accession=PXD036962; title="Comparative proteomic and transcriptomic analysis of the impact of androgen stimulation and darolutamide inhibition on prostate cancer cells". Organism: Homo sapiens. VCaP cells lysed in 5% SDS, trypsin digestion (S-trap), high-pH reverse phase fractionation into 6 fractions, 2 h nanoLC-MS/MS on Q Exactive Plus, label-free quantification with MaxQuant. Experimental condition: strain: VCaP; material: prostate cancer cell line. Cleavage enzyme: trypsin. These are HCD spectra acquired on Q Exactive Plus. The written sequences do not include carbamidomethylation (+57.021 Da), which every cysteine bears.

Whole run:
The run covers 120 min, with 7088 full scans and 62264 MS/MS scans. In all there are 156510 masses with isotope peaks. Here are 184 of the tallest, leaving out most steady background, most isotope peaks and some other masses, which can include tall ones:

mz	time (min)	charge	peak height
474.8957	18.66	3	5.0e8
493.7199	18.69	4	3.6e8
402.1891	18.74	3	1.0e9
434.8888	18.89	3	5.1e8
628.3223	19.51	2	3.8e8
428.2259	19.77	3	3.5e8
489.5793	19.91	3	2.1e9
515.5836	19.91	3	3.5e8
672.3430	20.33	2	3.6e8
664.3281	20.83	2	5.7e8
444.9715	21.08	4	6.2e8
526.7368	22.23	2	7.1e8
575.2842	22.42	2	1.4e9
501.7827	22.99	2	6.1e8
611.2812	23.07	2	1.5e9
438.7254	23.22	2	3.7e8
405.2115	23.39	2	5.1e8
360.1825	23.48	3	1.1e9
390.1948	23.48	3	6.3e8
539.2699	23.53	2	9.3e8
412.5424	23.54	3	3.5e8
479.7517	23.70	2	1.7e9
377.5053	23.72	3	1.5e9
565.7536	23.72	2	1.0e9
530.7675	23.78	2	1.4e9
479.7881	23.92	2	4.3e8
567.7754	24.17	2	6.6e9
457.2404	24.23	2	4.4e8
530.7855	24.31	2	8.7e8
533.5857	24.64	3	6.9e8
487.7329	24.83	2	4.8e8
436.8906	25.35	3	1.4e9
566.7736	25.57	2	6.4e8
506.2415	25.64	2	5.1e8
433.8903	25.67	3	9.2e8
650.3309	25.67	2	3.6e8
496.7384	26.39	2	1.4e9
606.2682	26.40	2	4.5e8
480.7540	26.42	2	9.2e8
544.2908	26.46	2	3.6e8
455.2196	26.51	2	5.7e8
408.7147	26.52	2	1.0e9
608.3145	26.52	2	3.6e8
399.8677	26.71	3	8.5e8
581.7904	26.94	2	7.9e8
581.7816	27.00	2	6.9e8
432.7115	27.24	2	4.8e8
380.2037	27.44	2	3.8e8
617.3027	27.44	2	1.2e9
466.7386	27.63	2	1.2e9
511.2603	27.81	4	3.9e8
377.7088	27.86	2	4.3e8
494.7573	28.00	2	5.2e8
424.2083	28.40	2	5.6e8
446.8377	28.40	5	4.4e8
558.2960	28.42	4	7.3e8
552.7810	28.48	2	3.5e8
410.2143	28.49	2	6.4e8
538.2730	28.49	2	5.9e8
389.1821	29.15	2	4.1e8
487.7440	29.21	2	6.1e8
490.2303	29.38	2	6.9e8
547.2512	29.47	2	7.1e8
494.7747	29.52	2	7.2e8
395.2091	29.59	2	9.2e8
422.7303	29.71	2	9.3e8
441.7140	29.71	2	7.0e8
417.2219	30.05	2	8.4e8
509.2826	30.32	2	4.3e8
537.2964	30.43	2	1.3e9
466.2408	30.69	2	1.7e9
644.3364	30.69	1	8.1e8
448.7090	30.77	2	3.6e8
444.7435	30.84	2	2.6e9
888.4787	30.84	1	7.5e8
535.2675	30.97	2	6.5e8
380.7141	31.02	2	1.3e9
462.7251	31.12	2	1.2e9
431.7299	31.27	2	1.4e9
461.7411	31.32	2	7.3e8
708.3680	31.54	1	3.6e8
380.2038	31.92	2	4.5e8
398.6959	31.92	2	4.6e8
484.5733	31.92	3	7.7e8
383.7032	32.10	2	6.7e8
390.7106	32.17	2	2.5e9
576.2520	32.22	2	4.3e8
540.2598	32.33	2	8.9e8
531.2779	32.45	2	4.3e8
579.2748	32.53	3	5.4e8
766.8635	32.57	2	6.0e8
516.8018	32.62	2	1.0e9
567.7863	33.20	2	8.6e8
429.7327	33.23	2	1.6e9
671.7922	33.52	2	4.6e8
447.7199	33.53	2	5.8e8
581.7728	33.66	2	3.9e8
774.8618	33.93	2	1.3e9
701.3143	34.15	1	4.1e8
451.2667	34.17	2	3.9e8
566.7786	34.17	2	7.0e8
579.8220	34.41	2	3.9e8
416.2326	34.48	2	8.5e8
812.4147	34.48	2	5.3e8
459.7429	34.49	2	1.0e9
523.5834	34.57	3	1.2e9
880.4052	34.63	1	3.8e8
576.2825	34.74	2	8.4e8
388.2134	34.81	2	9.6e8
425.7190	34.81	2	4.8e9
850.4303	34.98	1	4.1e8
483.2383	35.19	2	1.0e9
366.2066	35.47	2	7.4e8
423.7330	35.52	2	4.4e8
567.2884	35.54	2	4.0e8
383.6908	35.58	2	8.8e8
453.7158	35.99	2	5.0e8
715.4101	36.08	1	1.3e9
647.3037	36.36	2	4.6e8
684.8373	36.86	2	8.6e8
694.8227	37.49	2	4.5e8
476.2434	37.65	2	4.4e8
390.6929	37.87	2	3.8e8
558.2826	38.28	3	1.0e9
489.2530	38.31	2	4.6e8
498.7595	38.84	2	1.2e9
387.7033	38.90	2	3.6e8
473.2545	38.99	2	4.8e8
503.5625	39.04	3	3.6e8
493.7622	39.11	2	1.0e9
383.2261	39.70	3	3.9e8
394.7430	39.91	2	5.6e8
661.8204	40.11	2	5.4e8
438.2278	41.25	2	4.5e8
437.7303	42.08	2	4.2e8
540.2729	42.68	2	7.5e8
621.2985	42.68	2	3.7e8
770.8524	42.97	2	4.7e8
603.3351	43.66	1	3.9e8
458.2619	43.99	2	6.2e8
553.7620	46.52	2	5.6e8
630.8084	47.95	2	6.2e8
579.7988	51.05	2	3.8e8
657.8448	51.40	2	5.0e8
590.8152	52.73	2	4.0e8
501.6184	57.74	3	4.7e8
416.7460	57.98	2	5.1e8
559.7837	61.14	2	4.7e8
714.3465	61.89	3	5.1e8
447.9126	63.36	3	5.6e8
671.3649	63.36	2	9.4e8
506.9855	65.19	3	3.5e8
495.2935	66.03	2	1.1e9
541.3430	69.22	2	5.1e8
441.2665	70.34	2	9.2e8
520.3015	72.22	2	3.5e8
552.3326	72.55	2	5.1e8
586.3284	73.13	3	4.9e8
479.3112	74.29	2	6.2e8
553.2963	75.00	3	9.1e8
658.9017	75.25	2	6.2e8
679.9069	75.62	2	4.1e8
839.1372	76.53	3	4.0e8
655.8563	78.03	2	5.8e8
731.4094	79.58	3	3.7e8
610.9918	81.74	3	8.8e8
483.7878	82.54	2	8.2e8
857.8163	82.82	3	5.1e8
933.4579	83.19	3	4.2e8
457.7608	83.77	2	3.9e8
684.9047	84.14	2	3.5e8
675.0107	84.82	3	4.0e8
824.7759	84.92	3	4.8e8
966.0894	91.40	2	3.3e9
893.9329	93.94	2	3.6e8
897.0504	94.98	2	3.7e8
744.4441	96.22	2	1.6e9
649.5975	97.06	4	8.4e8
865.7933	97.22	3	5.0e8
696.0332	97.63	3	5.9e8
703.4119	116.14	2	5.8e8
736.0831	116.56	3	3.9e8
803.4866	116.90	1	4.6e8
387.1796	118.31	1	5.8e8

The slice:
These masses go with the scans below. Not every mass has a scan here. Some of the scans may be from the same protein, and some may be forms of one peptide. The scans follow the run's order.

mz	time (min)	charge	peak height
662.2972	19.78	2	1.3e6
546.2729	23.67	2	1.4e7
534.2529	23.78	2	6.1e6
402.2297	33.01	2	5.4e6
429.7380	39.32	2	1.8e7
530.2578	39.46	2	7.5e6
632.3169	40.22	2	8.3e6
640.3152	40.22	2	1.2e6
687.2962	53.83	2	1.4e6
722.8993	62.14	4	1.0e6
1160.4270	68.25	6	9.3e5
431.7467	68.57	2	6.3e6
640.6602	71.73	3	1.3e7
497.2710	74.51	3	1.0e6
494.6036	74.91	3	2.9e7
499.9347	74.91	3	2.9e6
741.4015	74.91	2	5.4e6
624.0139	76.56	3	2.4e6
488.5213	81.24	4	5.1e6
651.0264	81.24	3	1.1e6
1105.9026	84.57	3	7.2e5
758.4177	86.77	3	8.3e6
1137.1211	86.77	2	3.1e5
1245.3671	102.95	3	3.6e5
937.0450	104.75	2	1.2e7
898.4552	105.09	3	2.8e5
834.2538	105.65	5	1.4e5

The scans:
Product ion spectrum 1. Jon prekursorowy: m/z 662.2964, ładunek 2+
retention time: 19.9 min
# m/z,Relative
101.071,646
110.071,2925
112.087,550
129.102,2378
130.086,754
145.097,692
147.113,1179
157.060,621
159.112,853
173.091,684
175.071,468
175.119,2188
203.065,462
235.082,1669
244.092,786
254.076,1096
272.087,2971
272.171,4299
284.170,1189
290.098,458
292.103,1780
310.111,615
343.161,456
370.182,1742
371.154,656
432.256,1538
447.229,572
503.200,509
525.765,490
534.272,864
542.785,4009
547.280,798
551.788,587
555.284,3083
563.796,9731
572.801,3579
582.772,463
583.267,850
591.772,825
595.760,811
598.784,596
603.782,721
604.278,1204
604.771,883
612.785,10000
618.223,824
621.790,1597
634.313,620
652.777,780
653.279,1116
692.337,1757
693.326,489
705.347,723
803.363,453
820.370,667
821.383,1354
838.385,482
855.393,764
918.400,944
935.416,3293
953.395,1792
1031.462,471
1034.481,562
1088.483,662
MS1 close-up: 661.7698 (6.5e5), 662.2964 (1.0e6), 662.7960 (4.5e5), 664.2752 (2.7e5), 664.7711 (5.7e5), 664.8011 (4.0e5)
Fragment matches:
110.071 → imm. H
129.102 → y1-H2O
130.086 → y1-NH3
147.113 → y1
175.071 → a2
203.065 → b2
272.087 → b3-H2O
284.170 → y2
290.098 → b3
343.161 → internal-VNE
371.154 → b4-H2O
447.229 → y3
503.200 → b5
604.771 → y11++
653.279 → precursor-H2O++
692.337 → y6
803.363 → y7-H2O
821.383 → y7
918.400 → y8-NH3
935.416 → y8
1034.481 → y9
First choice: N[+0.9840]SSVNEGSTYHK
ID confidence: 99%

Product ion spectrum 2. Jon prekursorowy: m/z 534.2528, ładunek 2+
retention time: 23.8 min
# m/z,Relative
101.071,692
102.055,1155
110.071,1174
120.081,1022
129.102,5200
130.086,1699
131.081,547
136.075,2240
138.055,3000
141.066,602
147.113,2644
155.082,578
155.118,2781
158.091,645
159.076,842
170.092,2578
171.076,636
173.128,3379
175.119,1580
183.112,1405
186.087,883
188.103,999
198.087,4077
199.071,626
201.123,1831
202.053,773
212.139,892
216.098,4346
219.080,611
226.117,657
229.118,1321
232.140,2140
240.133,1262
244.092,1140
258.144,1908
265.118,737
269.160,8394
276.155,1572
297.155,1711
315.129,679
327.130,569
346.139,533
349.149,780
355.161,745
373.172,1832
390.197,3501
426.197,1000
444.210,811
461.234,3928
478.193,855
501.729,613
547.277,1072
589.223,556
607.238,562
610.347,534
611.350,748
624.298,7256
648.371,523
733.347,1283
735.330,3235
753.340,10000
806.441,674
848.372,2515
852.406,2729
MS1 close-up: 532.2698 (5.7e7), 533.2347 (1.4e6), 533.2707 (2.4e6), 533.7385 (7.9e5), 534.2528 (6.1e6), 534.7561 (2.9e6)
Fragment matches:
102.055 → imm. E
129.102 → y1-H2O
130.086 → y1-NH3
131.081 → internal-GT-CO
136.075 → imm. Y
141.066 → internal-GT-H2O
147.113 → y1
158.091 → internal-AN-CO
159.076 → internal-GT
173.128 → internal-TV-CO
183.112 → internal-TV-H2O
186.087 → internal-AN
188.103 → a3
198.087 → b3-H2O
201.123 → internal-TV
216.098 → b3
229.118 → internal-VE
244.092 → internal-NE
258.144 → y2-H2O
276.155 → y2
297.155 → b4-H2O
315.129 → internal-ANE
349.149 → internal-YAN
373.172 → y3-NH3
390.197 → y3
426.197 → b5-H2O
444.210 → b5
461.234 → y4
478.193 → internal-EYAN
624.298 → y5
735.330 → y6-H2O
753.340 → y6
852.406 → y7
First choice: GGTVEYANEK
ID confidence: 99%

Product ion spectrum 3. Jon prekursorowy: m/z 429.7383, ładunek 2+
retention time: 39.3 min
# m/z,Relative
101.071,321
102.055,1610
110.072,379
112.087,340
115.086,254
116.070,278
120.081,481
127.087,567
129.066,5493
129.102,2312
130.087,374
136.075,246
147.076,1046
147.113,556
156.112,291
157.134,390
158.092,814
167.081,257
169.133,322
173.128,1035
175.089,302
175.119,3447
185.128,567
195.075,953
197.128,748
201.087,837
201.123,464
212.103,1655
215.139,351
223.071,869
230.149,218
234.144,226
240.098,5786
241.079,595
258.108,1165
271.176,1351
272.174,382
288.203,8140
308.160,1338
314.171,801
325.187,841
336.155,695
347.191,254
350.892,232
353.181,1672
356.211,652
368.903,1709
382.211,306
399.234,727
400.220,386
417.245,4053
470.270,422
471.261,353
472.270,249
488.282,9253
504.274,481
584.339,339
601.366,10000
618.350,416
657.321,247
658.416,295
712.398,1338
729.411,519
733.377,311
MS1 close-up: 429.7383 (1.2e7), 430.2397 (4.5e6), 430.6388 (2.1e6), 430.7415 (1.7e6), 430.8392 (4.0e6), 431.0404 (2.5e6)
Fragment matches:
101.071 → imm. Q
102.055 → a1
112.087 → imm. R-NH3
157.134 → internal-LA-CO
158.092 → y1-NH3
175.119 → y1
185.128 → internal-LA
201.087 → internal-AE
240.098 → b2-H2O
241.079 → b2-NH3
258.108 → b2
271.176 → y2-NH3
288.203 → y2
314.171 → internal-LAE
353.181 → b3-H2O
356.211 → y6-H2O++
399.234 → y3-H2O
400.220 → y3-NH3
417.245 → y3
470.270 → y4-H2O
488.282 → y4
584.339 → y5-NH3
601.366 → y5
712.398 → y6-NH3
First choice: EQLAELR
ID confidence: 99%

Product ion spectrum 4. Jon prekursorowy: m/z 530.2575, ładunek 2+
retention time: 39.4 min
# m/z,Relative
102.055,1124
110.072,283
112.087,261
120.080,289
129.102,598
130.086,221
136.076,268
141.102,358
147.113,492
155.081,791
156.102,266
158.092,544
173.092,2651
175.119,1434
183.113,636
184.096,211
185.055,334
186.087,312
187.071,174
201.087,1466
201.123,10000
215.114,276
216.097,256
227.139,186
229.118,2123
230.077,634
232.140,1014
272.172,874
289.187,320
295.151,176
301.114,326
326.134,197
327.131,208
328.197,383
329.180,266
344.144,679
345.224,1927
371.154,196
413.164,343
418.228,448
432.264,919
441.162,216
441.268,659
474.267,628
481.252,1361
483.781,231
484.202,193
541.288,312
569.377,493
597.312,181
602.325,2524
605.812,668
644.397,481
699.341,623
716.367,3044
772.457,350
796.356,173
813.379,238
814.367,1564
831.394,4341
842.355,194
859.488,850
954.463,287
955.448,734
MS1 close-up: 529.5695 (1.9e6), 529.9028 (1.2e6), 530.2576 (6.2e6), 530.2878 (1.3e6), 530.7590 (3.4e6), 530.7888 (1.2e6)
Fragment matches:
102.055 → imm. E
112.087 → imm. R-NH3
158.092 → y1-NH3
175.119 → y1
186.087 → internal-NA
187.071 → internal-GE
201.123 → a2
215.114 → y2-NH3
229.118 → b2
230.077 → internal-DN
232.140 → y2
301.114 → internal-DNA
326.134 → b3-H2O
328.197 → y3-NH3
344.144 → b3
345.224 → y3
441.162 → b4-NH3
474.267 → y4
602.325 → y6
699.341 → y7-NH3
716.367 → y7
813.379 → y8-H2O
814.367 → y8-NH3
831.394 → y8
First choice: DLDNAGELGR
ID confidence: 99%

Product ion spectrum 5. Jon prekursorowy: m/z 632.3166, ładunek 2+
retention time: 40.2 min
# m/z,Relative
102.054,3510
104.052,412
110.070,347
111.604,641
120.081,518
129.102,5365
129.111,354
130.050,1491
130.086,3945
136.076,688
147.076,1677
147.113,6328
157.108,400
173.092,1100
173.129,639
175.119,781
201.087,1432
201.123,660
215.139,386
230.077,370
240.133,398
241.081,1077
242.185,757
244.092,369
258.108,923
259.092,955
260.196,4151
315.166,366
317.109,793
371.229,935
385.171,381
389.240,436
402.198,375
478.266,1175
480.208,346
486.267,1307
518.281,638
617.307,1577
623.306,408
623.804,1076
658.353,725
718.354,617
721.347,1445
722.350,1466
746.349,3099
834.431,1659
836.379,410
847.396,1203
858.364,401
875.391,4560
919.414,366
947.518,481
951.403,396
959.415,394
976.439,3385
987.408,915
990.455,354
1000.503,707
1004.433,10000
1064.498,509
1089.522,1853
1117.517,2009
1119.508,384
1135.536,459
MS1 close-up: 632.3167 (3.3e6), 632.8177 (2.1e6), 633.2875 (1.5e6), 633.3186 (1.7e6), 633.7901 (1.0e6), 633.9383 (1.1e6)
Fragment matches:
102.054 → imm. E
104.052 → imm. M
129.102 → y1-H2O
129.111 → a1
130.086 → y1-NH3
147.113 → y1
173.129 → internal-IS-CO
201.123 → internal-IS
241.081 → internal-EE-H2O
242.185 → y2-H2O
259.092 → internal-EE
260.196 → y2
371.229 → y3-H2O
389.240 → y3
486.267 → b4
518.281 → y4
617.307 → b5
623.306 → precursor-H2O++
623.804 → precursor-NH3++
718.354 → a6
746.349 → b6
847.396 → a7
858.364 → b7-NH3
875.391 → b7
976.439 → a8
987.408 → b8-NH3
1004.433 → b8
1089.522 → a9
1117.517 → b9
First choice: RISEMEEELK
ID confidence: 99%

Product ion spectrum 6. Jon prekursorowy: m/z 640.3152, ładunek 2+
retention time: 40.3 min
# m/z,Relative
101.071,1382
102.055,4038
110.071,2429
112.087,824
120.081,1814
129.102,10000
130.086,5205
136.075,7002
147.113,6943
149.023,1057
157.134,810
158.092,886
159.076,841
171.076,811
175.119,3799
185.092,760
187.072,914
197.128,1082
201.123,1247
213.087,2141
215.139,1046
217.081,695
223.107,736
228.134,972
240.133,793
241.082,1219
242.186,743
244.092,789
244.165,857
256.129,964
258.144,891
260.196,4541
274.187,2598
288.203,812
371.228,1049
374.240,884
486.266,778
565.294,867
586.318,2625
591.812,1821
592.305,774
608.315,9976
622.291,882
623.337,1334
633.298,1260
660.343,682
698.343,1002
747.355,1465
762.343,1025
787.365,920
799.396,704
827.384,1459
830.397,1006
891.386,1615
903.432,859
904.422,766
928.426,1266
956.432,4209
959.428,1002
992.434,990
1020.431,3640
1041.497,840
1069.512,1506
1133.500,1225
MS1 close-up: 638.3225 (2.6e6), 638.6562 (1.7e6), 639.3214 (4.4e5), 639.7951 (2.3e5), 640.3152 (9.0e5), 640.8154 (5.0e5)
Relative to scan 5, the neutral mass is about 16.00 Da heavier. Shared peaks include that scan's b4, y1 and y2. Moved by the same mass: that scan's b5 to 633.298, b6 to 762.343, b7 to 891.386, b8 to 1020.431, b9 to 1133.500.
Fragment matches:
102.055 → imm. E
112.087 → imm. R-NH3
129.102 → y1-H2O
130.086 → y1-NH3
147.113 → y1
242.186 → y2-H2O
260.196 → y2
371.228 → y3-H2O
486.266 → b4
608.315 → precursor-CH4SO++
633.298 → b5
698.343 → b6-CH4SO
762.343 → b6
827.384 → b7-CH4SO
891.386 → b7
956.432 → b8-CH4SO
992.434 → a8
1020.431 → b8
1069.512 → b9-CH4SO
1133.500 → b9
First choice: RISEM[+15.9949]EEELK
ID confidence: 99%

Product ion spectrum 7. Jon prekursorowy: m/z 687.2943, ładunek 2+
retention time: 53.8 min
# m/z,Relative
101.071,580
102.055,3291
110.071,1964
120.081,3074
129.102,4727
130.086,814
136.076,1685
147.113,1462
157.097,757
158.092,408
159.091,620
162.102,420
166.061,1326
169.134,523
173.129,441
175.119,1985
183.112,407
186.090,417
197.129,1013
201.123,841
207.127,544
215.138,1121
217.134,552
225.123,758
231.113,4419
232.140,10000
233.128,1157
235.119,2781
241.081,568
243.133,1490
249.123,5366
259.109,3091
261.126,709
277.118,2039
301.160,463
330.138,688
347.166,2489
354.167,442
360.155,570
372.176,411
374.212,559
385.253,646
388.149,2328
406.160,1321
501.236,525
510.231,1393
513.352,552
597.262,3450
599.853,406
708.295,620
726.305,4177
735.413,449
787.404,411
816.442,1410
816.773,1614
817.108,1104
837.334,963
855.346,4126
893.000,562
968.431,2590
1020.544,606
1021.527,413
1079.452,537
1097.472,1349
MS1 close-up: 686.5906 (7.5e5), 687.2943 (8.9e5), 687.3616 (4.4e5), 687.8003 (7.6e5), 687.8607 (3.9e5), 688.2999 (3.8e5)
Fragment matches:
102.055 → a1
120.081 → imm. F
136.076 → imm. Y
158.092 → y1-NH3
175.119 → y1
215.138 → internal-EL-CO
225.123 → internal-EL-H2O
232.140 → y2
243.133 → internal-EL
249.123 → a2
259.109 → b2-H2O
277.118 → b2
330.138 → y3-NH3
347.166 → y3
354.167 → internal-ELE-H2O
372.176 → internal-ELE
388.149 → b3-H2O
406.160 → b3
501.236 → b4-H2O
510.231 → y4
597.262 → y5
708.295 → y6-H2O
726.305 → y6
837.334 → y7-H2O
855.346 → y7
968.431 → y8
1097.472 → y9
First choice: EFELEESYN[+0.9840]GR
ID confidence: 99%

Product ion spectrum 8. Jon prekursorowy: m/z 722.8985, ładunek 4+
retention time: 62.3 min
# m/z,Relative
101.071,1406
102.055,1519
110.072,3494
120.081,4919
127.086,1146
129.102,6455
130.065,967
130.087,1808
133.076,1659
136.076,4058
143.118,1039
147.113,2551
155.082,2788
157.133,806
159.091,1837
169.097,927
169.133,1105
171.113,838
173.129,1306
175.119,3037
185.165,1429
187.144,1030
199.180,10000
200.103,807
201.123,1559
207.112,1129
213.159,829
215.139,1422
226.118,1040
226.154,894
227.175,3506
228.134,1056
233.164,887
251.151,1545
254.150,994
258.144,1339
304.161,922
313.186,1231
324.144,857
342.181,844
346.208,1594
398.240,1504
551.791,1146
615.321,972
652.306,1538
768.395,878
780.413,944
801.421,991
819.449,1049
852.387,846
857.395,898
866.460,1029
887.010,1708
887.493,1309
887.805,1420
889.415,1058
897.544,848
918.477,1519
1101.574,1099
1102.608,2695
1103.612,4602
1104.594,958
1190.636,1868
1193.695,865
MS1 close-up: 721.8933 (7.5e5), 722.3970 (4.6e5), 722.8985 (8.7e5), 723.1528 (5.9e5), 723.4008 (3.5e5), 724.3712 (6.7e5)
Fragment matches: none
First choice: unknown

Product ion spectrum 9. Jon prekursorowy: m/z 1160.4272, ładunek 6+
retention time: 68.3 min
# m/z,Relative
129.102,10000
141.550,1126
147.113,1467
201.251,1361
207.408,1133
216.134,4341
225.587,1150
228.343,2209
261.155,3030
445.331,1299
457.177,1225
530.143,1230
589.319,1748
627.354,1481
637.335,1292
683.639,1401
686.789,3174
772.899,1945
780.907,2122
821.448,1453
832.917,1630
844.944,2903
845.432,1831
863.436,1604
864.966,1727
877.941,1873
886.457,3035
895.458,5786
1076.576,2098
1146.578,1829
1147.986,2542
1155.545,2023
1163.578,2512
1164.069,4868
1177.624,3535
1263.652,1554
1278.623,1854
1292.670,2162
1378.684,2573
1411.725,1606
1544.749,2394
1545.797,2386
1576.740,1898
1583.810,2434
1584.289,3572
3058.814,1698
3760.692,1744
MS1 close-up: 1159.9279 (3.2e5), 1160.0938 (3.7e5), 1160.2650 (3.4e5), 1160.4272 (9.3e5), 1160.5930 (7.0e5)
Fragment matches: none
First choice: none found

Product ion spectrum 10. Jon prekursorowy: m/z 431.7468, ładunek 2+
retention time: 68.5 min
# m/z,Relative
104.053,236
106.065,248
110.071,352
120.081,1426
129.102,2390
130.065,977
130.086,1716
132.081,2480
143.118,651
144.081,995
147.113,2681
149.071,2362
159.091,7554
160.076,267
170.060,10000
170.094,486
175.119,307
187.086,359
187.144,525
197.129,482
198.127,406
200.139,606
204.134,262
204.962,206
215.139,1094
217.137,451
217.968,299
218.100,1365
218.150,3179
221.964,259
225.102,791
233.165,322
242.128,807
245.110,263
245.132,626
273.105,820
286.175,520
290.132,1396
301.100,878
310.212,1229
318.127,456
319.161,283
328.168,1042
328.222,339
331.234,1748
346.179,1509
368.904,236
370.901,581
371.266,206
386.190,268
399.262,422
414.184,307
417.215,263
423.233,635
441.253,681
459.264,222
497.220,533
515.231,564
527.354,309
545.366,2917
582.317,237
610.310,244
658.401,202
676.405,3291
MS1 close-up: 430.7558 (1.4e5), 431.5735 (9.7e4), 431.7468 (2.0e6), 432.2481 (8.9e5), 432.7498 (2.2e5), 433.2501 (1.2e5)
Fragment matches:
104.053 → imm. M
129.102 → y1-H2O
130.086 → y1-NH3
147.113 → y1
159.091 → imm. W
200.139 → y2-H2O
218.150 → y2
286.175 → internal-TLA
290.132 → a2
310.212 → internal-LTL-H2O
318.127 → b2
328.168 → internal-MLT-H2O
328.222 → internal-LTL
331.234 → y3
346.179 → internal-MLT
399.262 → internal-LTLA
423.233 → precursor-NH3++
459.264 → internal-MLTL
527.354 → y5-H2O
545.366 → y5
658.401 → y6-H2O
676.405 → y6
First choice: WMLTLAK
ID confidence: 99%

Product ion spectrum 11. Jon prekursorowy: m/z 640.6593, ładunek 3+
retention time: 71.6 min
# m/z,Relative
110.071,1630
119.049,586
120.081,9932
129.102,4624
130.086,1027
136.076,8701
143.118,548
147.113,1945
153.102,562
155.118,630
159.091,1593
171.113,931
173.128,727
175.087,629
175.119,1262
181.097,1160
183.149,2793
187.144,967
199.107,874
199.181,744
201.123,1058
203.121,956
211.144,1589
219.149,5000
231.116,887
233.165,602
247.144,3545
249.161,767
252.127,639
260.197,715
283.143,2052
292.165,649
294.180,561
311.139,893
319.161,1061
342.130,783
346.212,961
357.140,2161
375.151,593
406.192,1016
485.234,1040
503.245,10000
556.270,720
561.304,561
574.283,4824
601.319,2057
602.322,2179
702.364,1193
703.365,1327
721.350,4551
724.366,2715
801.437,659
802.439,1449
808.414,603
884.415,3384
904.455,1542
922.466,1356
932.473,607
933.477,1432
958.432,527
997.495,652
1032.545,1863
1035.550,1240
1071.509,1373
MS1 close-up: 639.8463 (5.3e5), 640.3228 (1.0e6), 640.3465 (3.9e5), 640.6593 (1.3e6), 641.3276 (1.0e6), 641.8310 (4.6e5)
Fragment matches: none
First choice: none found

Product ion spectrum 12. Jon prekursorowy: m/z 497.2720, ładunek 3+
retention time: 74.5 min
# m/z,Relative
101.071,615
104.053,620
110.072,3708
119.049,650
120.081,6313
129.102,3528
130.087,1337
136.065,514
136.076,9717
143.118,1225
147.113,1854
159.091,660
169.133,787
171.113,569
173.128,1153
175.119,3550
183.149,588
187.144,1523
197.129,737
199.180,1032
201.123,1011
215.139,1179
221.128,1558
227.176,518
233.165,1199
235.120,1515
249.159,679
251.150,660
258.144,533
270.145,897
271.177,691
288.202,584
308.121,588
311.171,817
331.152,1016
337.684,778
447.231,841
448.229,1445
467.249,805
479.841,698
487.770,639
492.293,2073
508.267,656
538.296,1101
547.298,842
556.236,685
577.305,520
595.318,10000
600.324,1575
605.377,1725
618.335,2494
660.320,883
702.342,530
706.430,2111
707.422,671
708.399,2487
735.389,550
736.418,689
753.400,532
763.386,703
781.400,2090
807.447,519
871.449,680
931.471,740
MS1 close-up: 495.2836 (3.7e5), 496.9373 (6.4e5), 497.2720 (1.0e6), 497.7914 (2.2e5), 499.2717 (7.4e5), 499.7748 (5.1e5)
Fragment matches:
110.072 → imm. H
136.076 → imm. Y
143.118 → internal-VA-CO
171.113 → internal-VA
175.119 → y1
235.120 → b2
258.144 → internal-IGS
271.177 → y2-NH3
288.202 → y2
308.121 → internal-GSY
311.171 → internal-PNV
331.152 → b3-H2O
448.229 → b4
467.249 → b9-H2O++
538.296 → y4
547.298 → b5
577.305 → y5-H2O
595.318 → y5
600.324 → b6-H2O
618.335 → b6
708.399 → y6
753.400 → a7
763.386 → b7-H2O
781.400 → b7
First choice: HPNVVAYIGSYLR as its M+1 isotope
ID confidence: 99%

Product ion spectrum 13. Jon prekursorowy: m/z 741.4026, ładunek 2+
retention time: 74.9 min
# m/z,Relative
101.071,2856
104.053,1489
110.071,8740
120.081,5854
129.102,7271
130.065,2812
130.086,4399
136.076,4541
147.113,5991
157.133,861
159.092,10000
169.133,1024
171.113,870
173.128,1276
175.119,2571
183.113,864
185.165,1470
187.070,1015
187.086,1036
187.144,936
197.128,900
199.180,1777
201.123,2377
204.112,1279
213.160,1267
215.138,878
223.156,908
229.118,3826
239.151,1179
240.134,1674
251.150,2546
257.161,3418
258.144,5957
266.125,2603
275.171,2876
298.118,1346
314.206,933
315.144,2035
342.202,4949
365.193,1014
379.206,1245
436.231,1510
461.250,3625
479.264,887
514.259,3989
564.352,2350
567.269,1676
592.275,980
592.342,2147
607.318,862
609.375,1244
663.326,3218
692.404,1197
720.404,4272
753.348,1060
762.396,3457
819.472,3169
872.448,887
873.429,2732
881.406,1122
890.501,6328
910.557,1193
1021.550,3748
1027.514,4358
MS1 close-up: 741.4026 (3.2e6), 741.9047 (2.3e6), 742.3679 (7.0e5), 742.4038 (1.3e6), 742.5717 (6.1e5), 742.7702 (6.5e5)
Fragment matches:
101.071 → imm. Q
104.053 → imm. M
110.071 → imm. H
129.102 → y1-H2O
130.086 → y1-NH3
147.113 → y1
159.092 → imm. W
171.113 → internal-VA
201.123 → a2
223.156 → internal-LH-CO
229.118 → b2
251.150 → internal-LH
257.161 → y2-H2O
258.144 → y2-NH3
266.125 → internal-HQ
275.171 → y2
314.206 → a3
315.144 → internal-WQ
342.202 → b3
365.193 → internal-HQV
379.206 → internal-LHQ
436.231 → internal-HQVA
461.250 → y3
479.264 → internal-DILH
514.259 → y8++
564.352 → a5
592.342 → b5
663.326 → y5
692.404 → a6
720.404 → b6
762.396 → y6
819.472 → b7
873.429 → y7-NH3
890.501 → b8
1021.550 → b9
1027.514 → y8
First choice: LDILHQVAMWQK
ID confidence: 99%

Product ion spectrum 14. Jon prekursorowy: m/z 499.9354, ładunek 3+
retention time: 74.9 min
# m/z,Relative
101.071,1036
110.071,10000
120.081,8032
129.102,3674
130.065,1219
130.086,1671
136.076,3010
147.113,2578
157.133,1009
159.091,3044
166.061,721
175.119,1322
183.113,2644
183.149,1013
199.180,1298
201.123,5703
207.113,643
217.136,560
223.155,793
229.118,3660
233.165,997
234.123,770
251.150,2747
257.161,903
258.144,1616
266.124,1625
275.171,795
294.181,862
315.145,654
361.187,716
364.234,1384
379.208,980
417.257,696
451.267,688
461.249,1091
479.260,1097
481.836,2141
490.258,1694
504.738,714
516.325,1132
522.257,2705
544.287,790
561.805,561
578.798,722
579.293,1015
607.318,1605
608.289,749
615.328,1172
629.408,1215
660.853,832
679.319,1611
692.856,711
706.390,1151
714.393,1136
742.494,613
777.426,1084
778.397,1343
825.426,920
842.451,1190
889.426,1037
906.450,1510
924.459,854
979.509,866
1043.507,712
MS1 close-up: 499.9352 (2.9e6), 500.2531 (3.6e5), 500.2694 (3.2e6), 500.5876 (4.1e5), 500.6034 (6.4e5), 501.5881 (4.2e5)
Against scan 13, the neutral mass is about 15.99 Da heavier. The peaks in common include that scan's b2, y1, y2 and y3. Shifted by that mass, divided by the ion's charge: scan 13's y5 to 679.319, y6 to 778.397, y8 to 1043.507, y8++ to 522.257.
Fragment matches:
101.071 → imm. Q
110.071 → imm. H
129.102 → y1-H2O
130.086 → y1-NH3
147.113 → y1
159.091 → imm. W
201.123 → a2
223.155 → internal-LH-CO
229.118 → b2
251.150 → internal-LH
257.161 → y2-H2O
258.144 → y2-NH3
266.124 → internal-HQ
275.171 → y2
315.145 → internal-WQ
364.234 → internal-ILH
379.208 → internal-LHQ
461.249 → y3
479.260 → internal-DILH
490.258 → y8-CH4SO++
522.257 → y8++
544.287 → y4-CH4SO
578.798 → y9++
608.289 → y4
615.328 → y5-CH4SO
660.853 → y11-CH4SO++
679.319 → y5
692.856 → y11++
714.393 → y6-CH4SO
778.397 → y6
842.451 → y7-CH4SO
889.426 → y7-NH3
906.450 → y7
979.509 → y8-CH4SO
1043.507 → y8
First choice: LDILHQVAM[+15.9949]WQK
ID confidence: 99%

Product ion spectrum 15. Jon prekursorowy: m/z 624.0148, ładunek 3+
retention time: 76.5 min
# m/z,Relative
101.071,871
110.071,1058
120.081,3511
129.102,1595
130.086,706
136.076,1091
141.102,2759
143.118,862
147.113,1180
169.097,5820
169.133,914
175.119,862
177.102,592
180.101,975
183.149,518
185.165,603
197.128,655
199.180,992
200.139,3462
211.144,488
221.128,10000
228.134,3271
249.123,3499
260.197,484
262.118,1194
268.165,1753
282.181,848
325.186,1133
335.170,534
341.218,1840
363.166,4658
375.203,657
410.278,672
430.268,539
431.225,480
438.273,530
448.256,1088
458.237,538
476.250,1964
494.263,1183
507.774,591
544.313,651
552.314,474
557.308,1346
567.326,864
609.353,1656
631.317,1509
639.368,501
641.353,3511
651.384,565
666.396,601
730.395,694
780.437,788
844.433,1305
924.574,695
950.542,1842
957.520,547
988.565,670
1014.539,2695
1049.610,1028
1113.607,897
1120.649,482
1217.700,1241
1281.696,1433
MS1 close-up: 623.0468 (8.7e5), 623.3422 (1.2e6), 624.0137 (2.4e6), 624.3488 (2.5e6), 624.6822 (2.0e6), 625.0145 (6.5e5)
Fragment matches:
110.071 → imm. H
120.081 → imm. F
129.102 → y1-H2O
130.086 → y1-NH3
141.102 → internal-PA-CO
147.113 → y1
169.097 → internal-PA
183.149 → internal-IP-CO
200.139 → internal-NL-CO
211.144 → internal-IP
221.128 → a2
228.134 → internal-NL
249.123 → b2
260.197 → y2
262.118 → internal-FN
268.165 → internal-PAV
282.181 → internal-IPA
325.186 → internal-PAVG
335.170 → a3
341.218 → internal-NLI
363.166 → b3
375.203 → internal-FNL
430.268 → y4-CH4SO
438.273 → internal-NLIP
448.256 → a4
458.237 → b4-H2O
476.250 → b4
494.263 → y4
507.774 → y9++
552.314 → internal-PAVGLN
557.308 → y10++
567.326 → y5-CH4SO
609.353 → y12-CH4SO++
631.317 → y5
641.353 → y12++
666.396 → y6-CH4SO
730.395 → y6
780.437 → y7-CH4SO
844.433 → y7
950.542 → y9-CH4SO
957.520 → y8
1014.539 → y9
1049.610 → y10-CH4SO
1113.607 → y10
1120.649 → y11-CH4SO
1217.700 → y12-CH4SO
1281.696 → y12
First choice: TFNLIPAVGLNVHSM[+15.9949]LK
ID confidence: 99%

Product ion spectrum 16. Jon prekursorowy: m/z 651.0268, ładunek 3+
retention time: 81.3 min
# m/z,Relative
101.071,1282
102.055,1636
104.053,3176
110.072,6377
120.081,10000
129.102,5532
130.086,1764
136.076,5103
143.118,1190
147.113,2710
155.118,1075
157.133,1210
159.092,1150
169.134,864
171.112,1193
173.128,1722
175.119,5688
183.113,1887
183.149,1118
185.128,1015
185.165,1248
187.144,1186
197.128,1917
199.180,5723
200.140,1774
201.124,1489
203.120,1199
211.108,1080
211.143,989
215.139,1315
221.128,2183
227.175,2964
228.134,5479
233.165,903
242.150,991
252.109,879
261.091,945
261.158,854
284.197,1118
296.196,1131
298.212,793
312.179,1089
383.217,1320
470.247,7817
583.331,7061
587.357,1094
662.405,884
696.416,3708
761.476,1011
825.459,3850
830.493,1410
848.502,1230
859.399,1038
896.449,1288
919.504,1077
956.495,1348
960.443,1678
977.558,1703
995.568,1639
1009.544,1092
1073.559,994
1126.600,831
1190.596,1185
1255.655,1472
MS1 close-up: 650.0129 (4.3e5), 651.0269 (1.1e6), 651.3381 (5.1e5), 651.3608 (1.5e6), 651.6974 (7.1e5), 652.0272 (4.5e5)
Fragment matches:
102.055 → imm. E
104.053 → imm. M
110.072 → imm. H
120.081 → imm. F
157.133 → internal-LA-CO
173.128 → internal-LS-CO
175.119 → y1
183.113 → internal-LS-H2O
185.128 → internal-LA
199.180 → a2
201.124 → internal-LS
227.175 → b2
252.109 → internal-HN
261.091 → internal-ME
298.212 → b3
312.179 → y2
383.217 → y3
470.247 → y4
583.331 → y5
662.405 → b6
696.416 → y6
761.476 → b7
825.459 → y7
830.493 → b8-H2O
848.502 → b8
919.504 → y16++
956.495 → y8
977.558 → b9-H2O
995.568 → b9
1126.600 → b10
1190.596 → y10
1255.655 → b11
First choice: LLALHNVSFMELLSAHR
ID confidence: 99%

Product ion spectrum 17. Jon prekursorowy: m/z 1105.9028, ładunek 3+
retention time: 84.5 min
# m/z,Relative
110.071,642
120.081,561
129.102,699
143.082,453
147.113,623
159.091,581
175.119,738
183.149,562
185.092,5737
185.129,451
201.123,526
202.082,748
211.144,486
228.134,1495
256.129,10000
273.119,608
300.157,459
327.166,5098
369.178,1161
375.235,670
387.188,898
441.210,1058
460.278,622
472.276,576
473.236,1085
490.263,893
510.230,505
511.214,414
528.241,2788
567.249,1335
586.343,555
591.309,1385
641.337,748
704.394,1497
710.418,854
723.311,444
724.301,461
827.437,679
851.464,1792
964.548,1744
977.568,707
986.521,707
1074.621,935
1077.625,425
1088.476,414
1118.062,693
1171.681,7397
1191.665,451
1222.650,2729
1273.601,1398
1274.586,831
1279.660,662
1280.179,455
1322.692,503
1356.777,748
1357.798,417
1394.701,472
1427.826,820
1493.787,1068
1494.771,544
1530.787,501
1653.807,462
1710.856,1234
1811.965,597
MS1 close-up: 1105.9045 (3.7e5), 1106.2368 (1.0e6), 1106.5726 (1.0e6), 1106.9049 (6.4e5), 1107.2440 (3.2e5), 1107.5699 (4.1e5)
Fragment matches:
110.071 → imm. H
120.081 → imm. F
129.102 → y1-H2O
143.082 → internal-AA
147.113 → y1
159.091 → imm. W
183.149 → internal-LP-CO
185.092 → b2
201.123 → internal-SL
202.082 → internal-NS
211.144 → internal-LP
228.134 → a3
256.129 → b3
273.119 → internal-ANS
327.166 → b4
441.210 → b5
460.278 → y4
473.236 → internal-PLFD
510.230 → b6-H2O
511.214 → b6-NH3
528.241 → b6
567.249 → b7-H2O
586.343 → y11++
641.337 → internal-PTWAGK
710.418 → y6
977.568 → y9
986.521 → y18++
1074.621 → y10
1171.681 → y11
1222.650 → y22++
1322.692 → y24++
1356.777 → y13
1394.701 → y26++
1427.826 → y14
1530.787 → y29++
First choice: [+42.0106]-AAAANSGSSLPLFDCPTWAGKPPPGLHLDVVK
ID confidence: 99%

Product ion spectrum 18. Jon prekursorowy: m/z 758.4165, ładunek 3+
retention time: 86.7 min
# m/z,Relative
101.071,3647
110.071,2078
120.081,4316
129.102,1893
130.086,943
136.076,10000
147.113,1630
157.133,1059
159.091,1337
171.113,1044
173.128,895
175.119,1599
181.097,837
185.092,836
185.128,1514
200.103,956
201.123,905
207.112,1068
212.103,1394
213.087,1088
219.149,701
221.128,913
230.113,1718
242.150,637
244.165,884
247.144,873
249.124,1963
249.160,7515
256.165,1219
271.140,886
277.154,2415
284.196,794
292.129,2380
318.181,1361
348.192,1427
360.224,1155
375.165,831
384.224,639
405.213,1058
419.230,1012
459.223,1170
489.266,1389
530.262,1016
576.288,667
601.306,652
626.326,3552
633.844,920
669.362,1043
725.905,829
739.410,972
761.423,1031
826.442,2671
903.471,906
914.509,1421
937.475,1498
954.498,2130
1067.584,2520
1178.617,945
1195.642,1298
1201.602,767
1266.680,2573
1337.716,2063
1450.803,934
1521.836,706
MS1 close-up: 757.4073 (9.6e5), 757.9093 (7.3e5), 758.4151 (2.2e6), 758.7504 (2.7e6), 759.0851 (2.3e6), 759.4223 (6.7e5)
Fragment matches:
101.071 → imm. Q
110.071 → imm. H
120.081 → imm. F
129.102 → y1-H2O
130.086 → y1-NH3
136.076 → imm. Y
147.113 → y1
157.133 → internal-AL-CO
171.113 → internal-VA
173.128 → internal-SI-CO
185.128 → internal-AL
200.103 → internal-AQ
201.123 → internal-SI
212.103 → internal-QT-H2O
219.149 → internal-FV-CO
221.128 → internal-TF-CO
230.113 → internal-QT
242.150 → internal-QL
247.144 → internal-FV
249.124 → internal-TF
249.160 → a2
256.165 → internal-ALA
271.140 → internal-AAQ
277.154 → b2
284.196 → internal-VAL
292.129 → internal-YQ
318.181 → internal-FVA
348.192 → internal-TFV
360.224 → y3
384.224 → internal-LAAQ
405.213 → b3
419.230 → internal-TFVA
489.266 → y4
626.326 → y5
633.844 → y11++
669.362 → y12++
725.905 → y13++
739.410 → y6
761.423 → y14++
826.442 → y7
937.475 → y8-NH3
954.498 → y8
1067.584 → y9
1178.617 → y10-NH3
1195.642 → y10
1266.680 → y11
1337.716 → y12
1450.803 → y13
1521.836 → y14
First choice: IYQTFVALAAQLQSIHENVK
ID confidence: 99%

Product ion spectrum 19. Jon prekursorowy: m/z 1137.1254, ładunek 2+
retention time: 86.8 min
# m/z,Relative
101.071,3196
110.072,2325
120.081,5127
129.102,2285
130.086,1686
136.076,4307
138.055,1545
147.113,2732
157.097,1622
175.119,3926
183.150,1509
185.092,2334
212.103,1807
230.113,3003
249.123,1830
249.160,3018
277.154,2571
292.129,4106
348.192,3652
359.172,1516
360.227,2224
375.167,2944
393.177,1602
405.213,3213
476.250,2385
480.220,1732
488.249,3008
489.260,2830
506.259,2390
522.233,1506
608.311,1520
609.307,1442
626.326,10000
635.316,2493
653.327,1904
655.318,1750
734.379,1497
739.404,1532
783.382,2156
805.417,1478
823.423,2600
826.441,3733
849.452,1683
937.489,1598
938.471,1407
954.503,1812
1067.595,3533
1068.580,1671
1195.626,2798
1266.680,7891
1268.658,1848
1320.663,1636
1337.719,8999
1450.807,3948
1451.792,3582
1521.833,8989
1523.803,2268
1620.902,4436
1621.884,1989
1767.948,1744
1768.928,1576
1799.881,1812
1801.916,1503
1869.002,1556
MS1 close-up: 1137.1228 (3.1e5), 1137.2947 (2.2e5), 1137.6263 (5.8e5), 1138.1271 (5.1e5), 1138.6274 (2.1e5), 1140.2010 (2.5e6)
Same neutral mass as scan 18, at another charge and at about the same time. Shared peaks include that scan's y7, y8, y9, y10, y11, y12, y13 and y14.
Fragment matches:
101.071 → imm. Q
110.072 → imm. H
120.081 → imm. F
129.102 → y1-H2O
130.086 → y1-NH3
136.076 → imm. Y
147.113 → y1
212.103 → internal-QT-H2O
230.113 → internal-QT
249.123 → internal-TF
249.160 → a2
277.154 → b2
292.129 → internal-YQ
348.192 → internal-TFV
360.227 → y3
375.167 → internal-YQT-H2O
393.177 → internal-YQT
405.213 → b3
476.250 → internal-QTFV
480.220 → internal-HENV
488.249 → b4-H2O
489.260 → y4
506.259 → b4
608.311 → y5-H2O
609.307 → y5-NH3
626.326 → y5
635.316 → b5-H2O
653.327 → b5
734.379 → b6-H2O
739.404 → y6
805.417 → b7-H2O
823.423 → b7
826.441 → y7
937.489 → y8-NH3
954.503 → y8
1067.595 → y9
1195.626 → y10
1266.680 → y11
1337.719 → y12
1450.807 → y13
1521.833 → y14
1620.902 → y15
1767.948 → y16
1869.002 → y17
First choice: IYQTFVALAAQLQSIHENVK
ID confidence: 99%

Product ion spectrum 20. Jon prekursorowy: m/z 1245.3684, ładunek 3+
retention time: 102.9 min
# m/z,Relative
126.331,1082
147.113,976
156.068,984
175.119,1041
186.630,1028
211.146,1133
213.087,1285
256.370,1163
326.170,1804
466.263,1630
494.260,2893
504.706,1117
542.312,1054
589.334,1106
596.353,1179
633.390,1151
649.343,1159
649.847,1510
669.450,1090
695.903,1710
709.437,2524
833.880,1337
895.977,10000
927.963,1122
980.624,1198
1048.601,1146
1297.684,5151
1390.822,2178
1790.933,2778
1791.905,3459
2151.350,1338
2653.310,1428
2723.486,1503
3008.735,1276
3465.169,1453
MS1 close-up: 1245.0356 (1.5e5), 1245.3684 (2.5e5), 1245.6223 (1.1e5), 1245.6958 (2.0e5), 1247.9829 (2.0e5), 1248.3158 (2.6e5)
Fragment matches:
175.119 → y1
213.087 → internal-PD
326.170 → internal-PDI
494.260 → internal-PPEGI
596.353 → b5
649.343 → y12++
649.847 → y12++ isotope
695.903 → b13++
709.437 → b6
895.977 → y17++
1048.601 → b9
1297.684 → y12
1390.822 → b13
1790.933 → y17
First choice: VLFHVLPLEAGLTPDILIPPEGIPGSAQQVIQVDR as its M+2 isotope
ID confidence: 60%

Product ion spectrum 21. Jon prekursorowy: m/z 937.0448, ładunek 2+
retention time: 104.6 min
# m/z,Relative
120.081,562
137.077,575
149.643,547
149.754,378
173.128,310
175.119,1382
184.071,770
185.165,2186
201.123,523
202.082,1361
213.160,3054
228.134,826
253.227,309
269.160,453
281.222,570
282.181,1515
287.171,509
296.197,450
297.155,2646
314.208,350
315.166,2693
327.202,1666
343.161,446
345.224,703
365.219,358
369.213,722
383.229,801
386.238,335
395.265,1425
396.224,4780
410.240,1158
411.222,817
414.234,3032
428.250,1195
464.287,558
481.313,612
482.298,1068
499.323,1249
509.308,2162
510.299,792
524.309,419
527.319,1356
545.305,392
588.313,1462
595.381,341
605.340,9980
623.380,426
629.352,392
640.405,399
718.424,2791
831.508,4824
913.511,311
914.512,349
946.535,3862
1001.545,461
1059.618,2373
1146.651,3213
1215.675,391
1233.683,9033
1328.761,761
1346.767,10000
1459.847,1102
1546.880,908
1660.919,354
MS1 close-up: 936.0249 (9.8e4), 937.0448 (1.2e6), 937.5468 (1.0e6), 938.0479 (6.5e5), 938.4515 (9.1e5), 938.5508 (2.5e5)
Fragment matches:
173.128 → internal-SI-CO
175.119 → y1
184.071 → internal-NS-H2O
185.165 → a2
201.123 → internal-SI
202.082 → internal-NS
213.160 → b2
228.134 → internal-LN
296.197 → internal-SII-H2O
297.155 → internal-LNS-H2O
314.208 → internal-SII
315.166 → internal-LNS
327.202 → b3
345.224 → y3
386.238 → a4
396.224 → b4-H2O
414.234 → b4
428.250 → internal-LNSI
499.323 → a5
509.308 → b5-H2O
527.319 → b5
588.313 → y5-NH3
605.340 → y5
623.380 → b6-NH3
640.405 → b6
718.424 → y6
831.508 → y7
946.535 → y8
1059.618 → y9
1146.651 → y10
1215.675 → y11-H2O
1233.683 → y11
1328.761 → y12-H2O
1346.767 → y12
1459.847 → y13
1546.880 → y14
1660.919 → y15
First choice: VLNSIISSLDLLPYGLR
ID confidence: 99%

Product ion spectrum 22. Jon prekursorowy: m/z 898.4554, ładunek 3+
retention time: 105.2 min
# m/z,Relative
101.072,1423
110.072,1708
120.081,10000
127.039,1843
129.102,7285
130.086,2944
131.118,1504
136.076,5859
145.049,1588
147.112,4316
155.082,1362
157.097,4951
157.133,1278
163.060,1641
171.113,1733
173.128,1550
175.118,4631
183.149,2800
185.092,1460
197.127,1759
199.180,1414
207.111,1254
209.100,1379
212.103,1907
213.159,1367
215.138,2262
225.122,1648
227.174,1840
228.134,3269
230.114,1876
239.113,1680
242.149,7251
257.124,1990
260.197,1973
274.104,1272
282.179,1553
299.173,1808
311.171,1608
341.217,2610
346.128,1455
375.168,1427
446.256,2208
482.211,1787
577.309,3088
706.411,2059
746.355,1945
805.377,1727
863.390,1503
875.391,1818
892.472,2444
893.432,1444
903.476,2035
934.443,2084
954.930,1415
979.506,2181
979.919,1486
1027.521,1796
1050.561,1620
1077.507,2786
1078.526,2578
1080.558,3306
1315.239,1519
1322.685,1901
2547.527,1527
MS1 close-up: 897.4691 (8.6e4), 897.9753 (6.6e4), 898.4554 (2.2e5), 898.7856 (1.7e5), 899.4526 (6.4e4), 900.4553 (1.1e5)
Fragment matches: none
First choice: not identified

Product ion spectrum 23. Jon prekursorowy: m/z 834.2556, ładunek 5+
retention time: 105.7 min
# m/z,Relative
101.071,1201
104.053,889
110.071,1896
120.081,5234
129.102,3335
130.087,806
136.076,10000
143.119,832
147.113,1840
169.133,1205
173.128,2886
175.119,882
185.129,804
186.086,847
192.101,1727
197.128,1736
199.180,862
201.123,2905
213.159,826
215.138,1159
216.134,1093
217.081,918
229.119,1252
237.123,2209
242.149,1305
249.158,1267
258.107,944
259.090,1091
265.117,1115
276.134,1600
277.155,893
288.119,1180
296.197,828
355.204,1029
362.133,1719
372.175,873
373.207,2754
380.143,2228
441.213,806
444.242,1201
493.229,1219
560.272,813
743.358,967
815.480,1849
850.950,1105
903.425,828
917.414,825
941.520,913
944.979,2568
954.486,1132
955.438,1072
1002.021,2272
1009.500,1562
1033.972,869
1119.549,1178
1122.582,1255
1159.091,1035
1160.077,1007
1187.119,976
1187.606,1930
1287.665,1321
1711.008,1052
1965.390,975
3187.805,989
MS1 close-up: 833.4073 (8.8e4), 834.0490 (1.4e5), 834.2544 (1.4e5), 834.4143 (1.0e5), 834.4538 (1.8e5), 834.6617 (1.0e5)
Fragment matches:
101.071 → imm. Q
110.071 → imm. H
129.102 → y1-H2O
130.087 → y1-NH3
136.076 → imm. Y
147.113 → y1
237.123 → a2
265.117 → b2
362.133 → b3-H2O
372.175 → internal-IEE
373.207 → y3
380.143 → b3
444.242 → y4
493.229 → b4
560.272 → y10-H2O++
850.950 → y15++
944.979 → y17++
1119.549 → y10-H2O
1122.582 → y20++
1187.119 → y21++
First choice: YTDLVTVSKPVIYISIEEIISTHSLLLEHQDAIAPEK as its M+2 isotope
ID confidence: 85%
Could also be: YTDLVTVSKPVIYISIEEIISTHSLLLEHQ[+0.9840]DAIAPEK as its M+1 isotope - 5%
Either deamidation, or the instrument picked a heavier isotope.

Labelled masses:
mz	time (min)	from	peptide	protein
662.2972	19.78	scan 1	N[+0.9840]SSVNEGSTYHK	PPP1R12A
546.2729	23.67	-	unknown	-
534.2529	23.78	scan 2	GGTVEYANEK	PIEZO1
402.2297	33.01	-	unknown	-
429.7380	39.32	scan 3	EQLAELR	GOLM2
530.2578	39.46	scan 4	DLDNAGELGR	POLR1A
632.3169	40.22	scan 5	RISEMEEELK	PPP1R12A
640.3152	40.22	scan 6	RISEM[+15.9949]EEELK	PPP1R12A
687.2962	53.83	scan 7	EFELEESYN[+0.9840]GR	FKBP15
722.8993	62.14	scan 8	unknown	-
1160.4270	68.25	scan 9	unknown	-
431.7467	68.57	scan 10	WMLTLAK	CNP
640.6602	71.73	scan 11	unknown	-
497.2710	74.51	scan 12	HPNVVAYIGSYLR as its M+1 isotope	MAP4K2
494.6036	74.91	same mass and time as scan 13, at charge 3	LDILHQVAMWQK	MRPL4
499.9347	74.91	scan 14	LDILHQVAM[+15.9949]WQK	MRPL4
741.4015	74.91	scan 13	LDILHQVAMWQK	MRPL4
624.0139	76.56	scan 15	TFNLIPAVGLNVHSM[+15.9949]LK	MRPL4
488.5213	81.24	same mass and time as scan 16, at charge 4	LLALHNVSFMELLSAHR	PML
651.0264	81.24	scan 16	LLALHNVSFMELLSAHR	PML
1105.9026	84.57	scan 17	[+42.0106]-AAAANSGSSLPLFDCPTWAGKPPPGLHLDVVK	PPP1R8
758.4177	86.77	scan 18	IYQTFVALAAQLQSIHENVK	NUP58
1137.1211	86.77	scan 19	IYQTFVALAAQLQSIHENVK	NUP58
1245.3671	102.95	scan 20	VLFHVLPLEAGLTPDILIPPEGIPGSAQQVIQVDR as its M+2 isotope (uncertain)	MAP4K2, if the peptide is right
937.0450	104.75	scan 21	VLNSIISSLDLLPYGLR	IQGAP2
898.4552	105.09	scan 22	unknown	-
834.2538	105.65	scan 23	YTDLVTVSKPVIYISIEEIISTHSLLLEHQDAIAPEK as its M+2 isotope	IQGAP2

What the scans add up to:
- Scans 1, 5 and 6: 2 peptides of Protein phosphatase 1 regulatory subunit 12A (PPP1R12A, O14974). These scans cover residues 540-551 and 993-1002 of its 1030 residues.
- Scans 13, 14 and 15: 2 peptides of Large ribosomal subunit protein uL4m (MRPL4, Q9BYD3). These scans cover residues 93-104 and 239-255 of its 311 residues.
- Scans 21 and 23: 2 peptides of Ras GTPase-activating-like protein IQGAP2 (IQGAP2, Q13576). These scans cover residues 1058-1074 and 1197-1233 of its 1575 residues.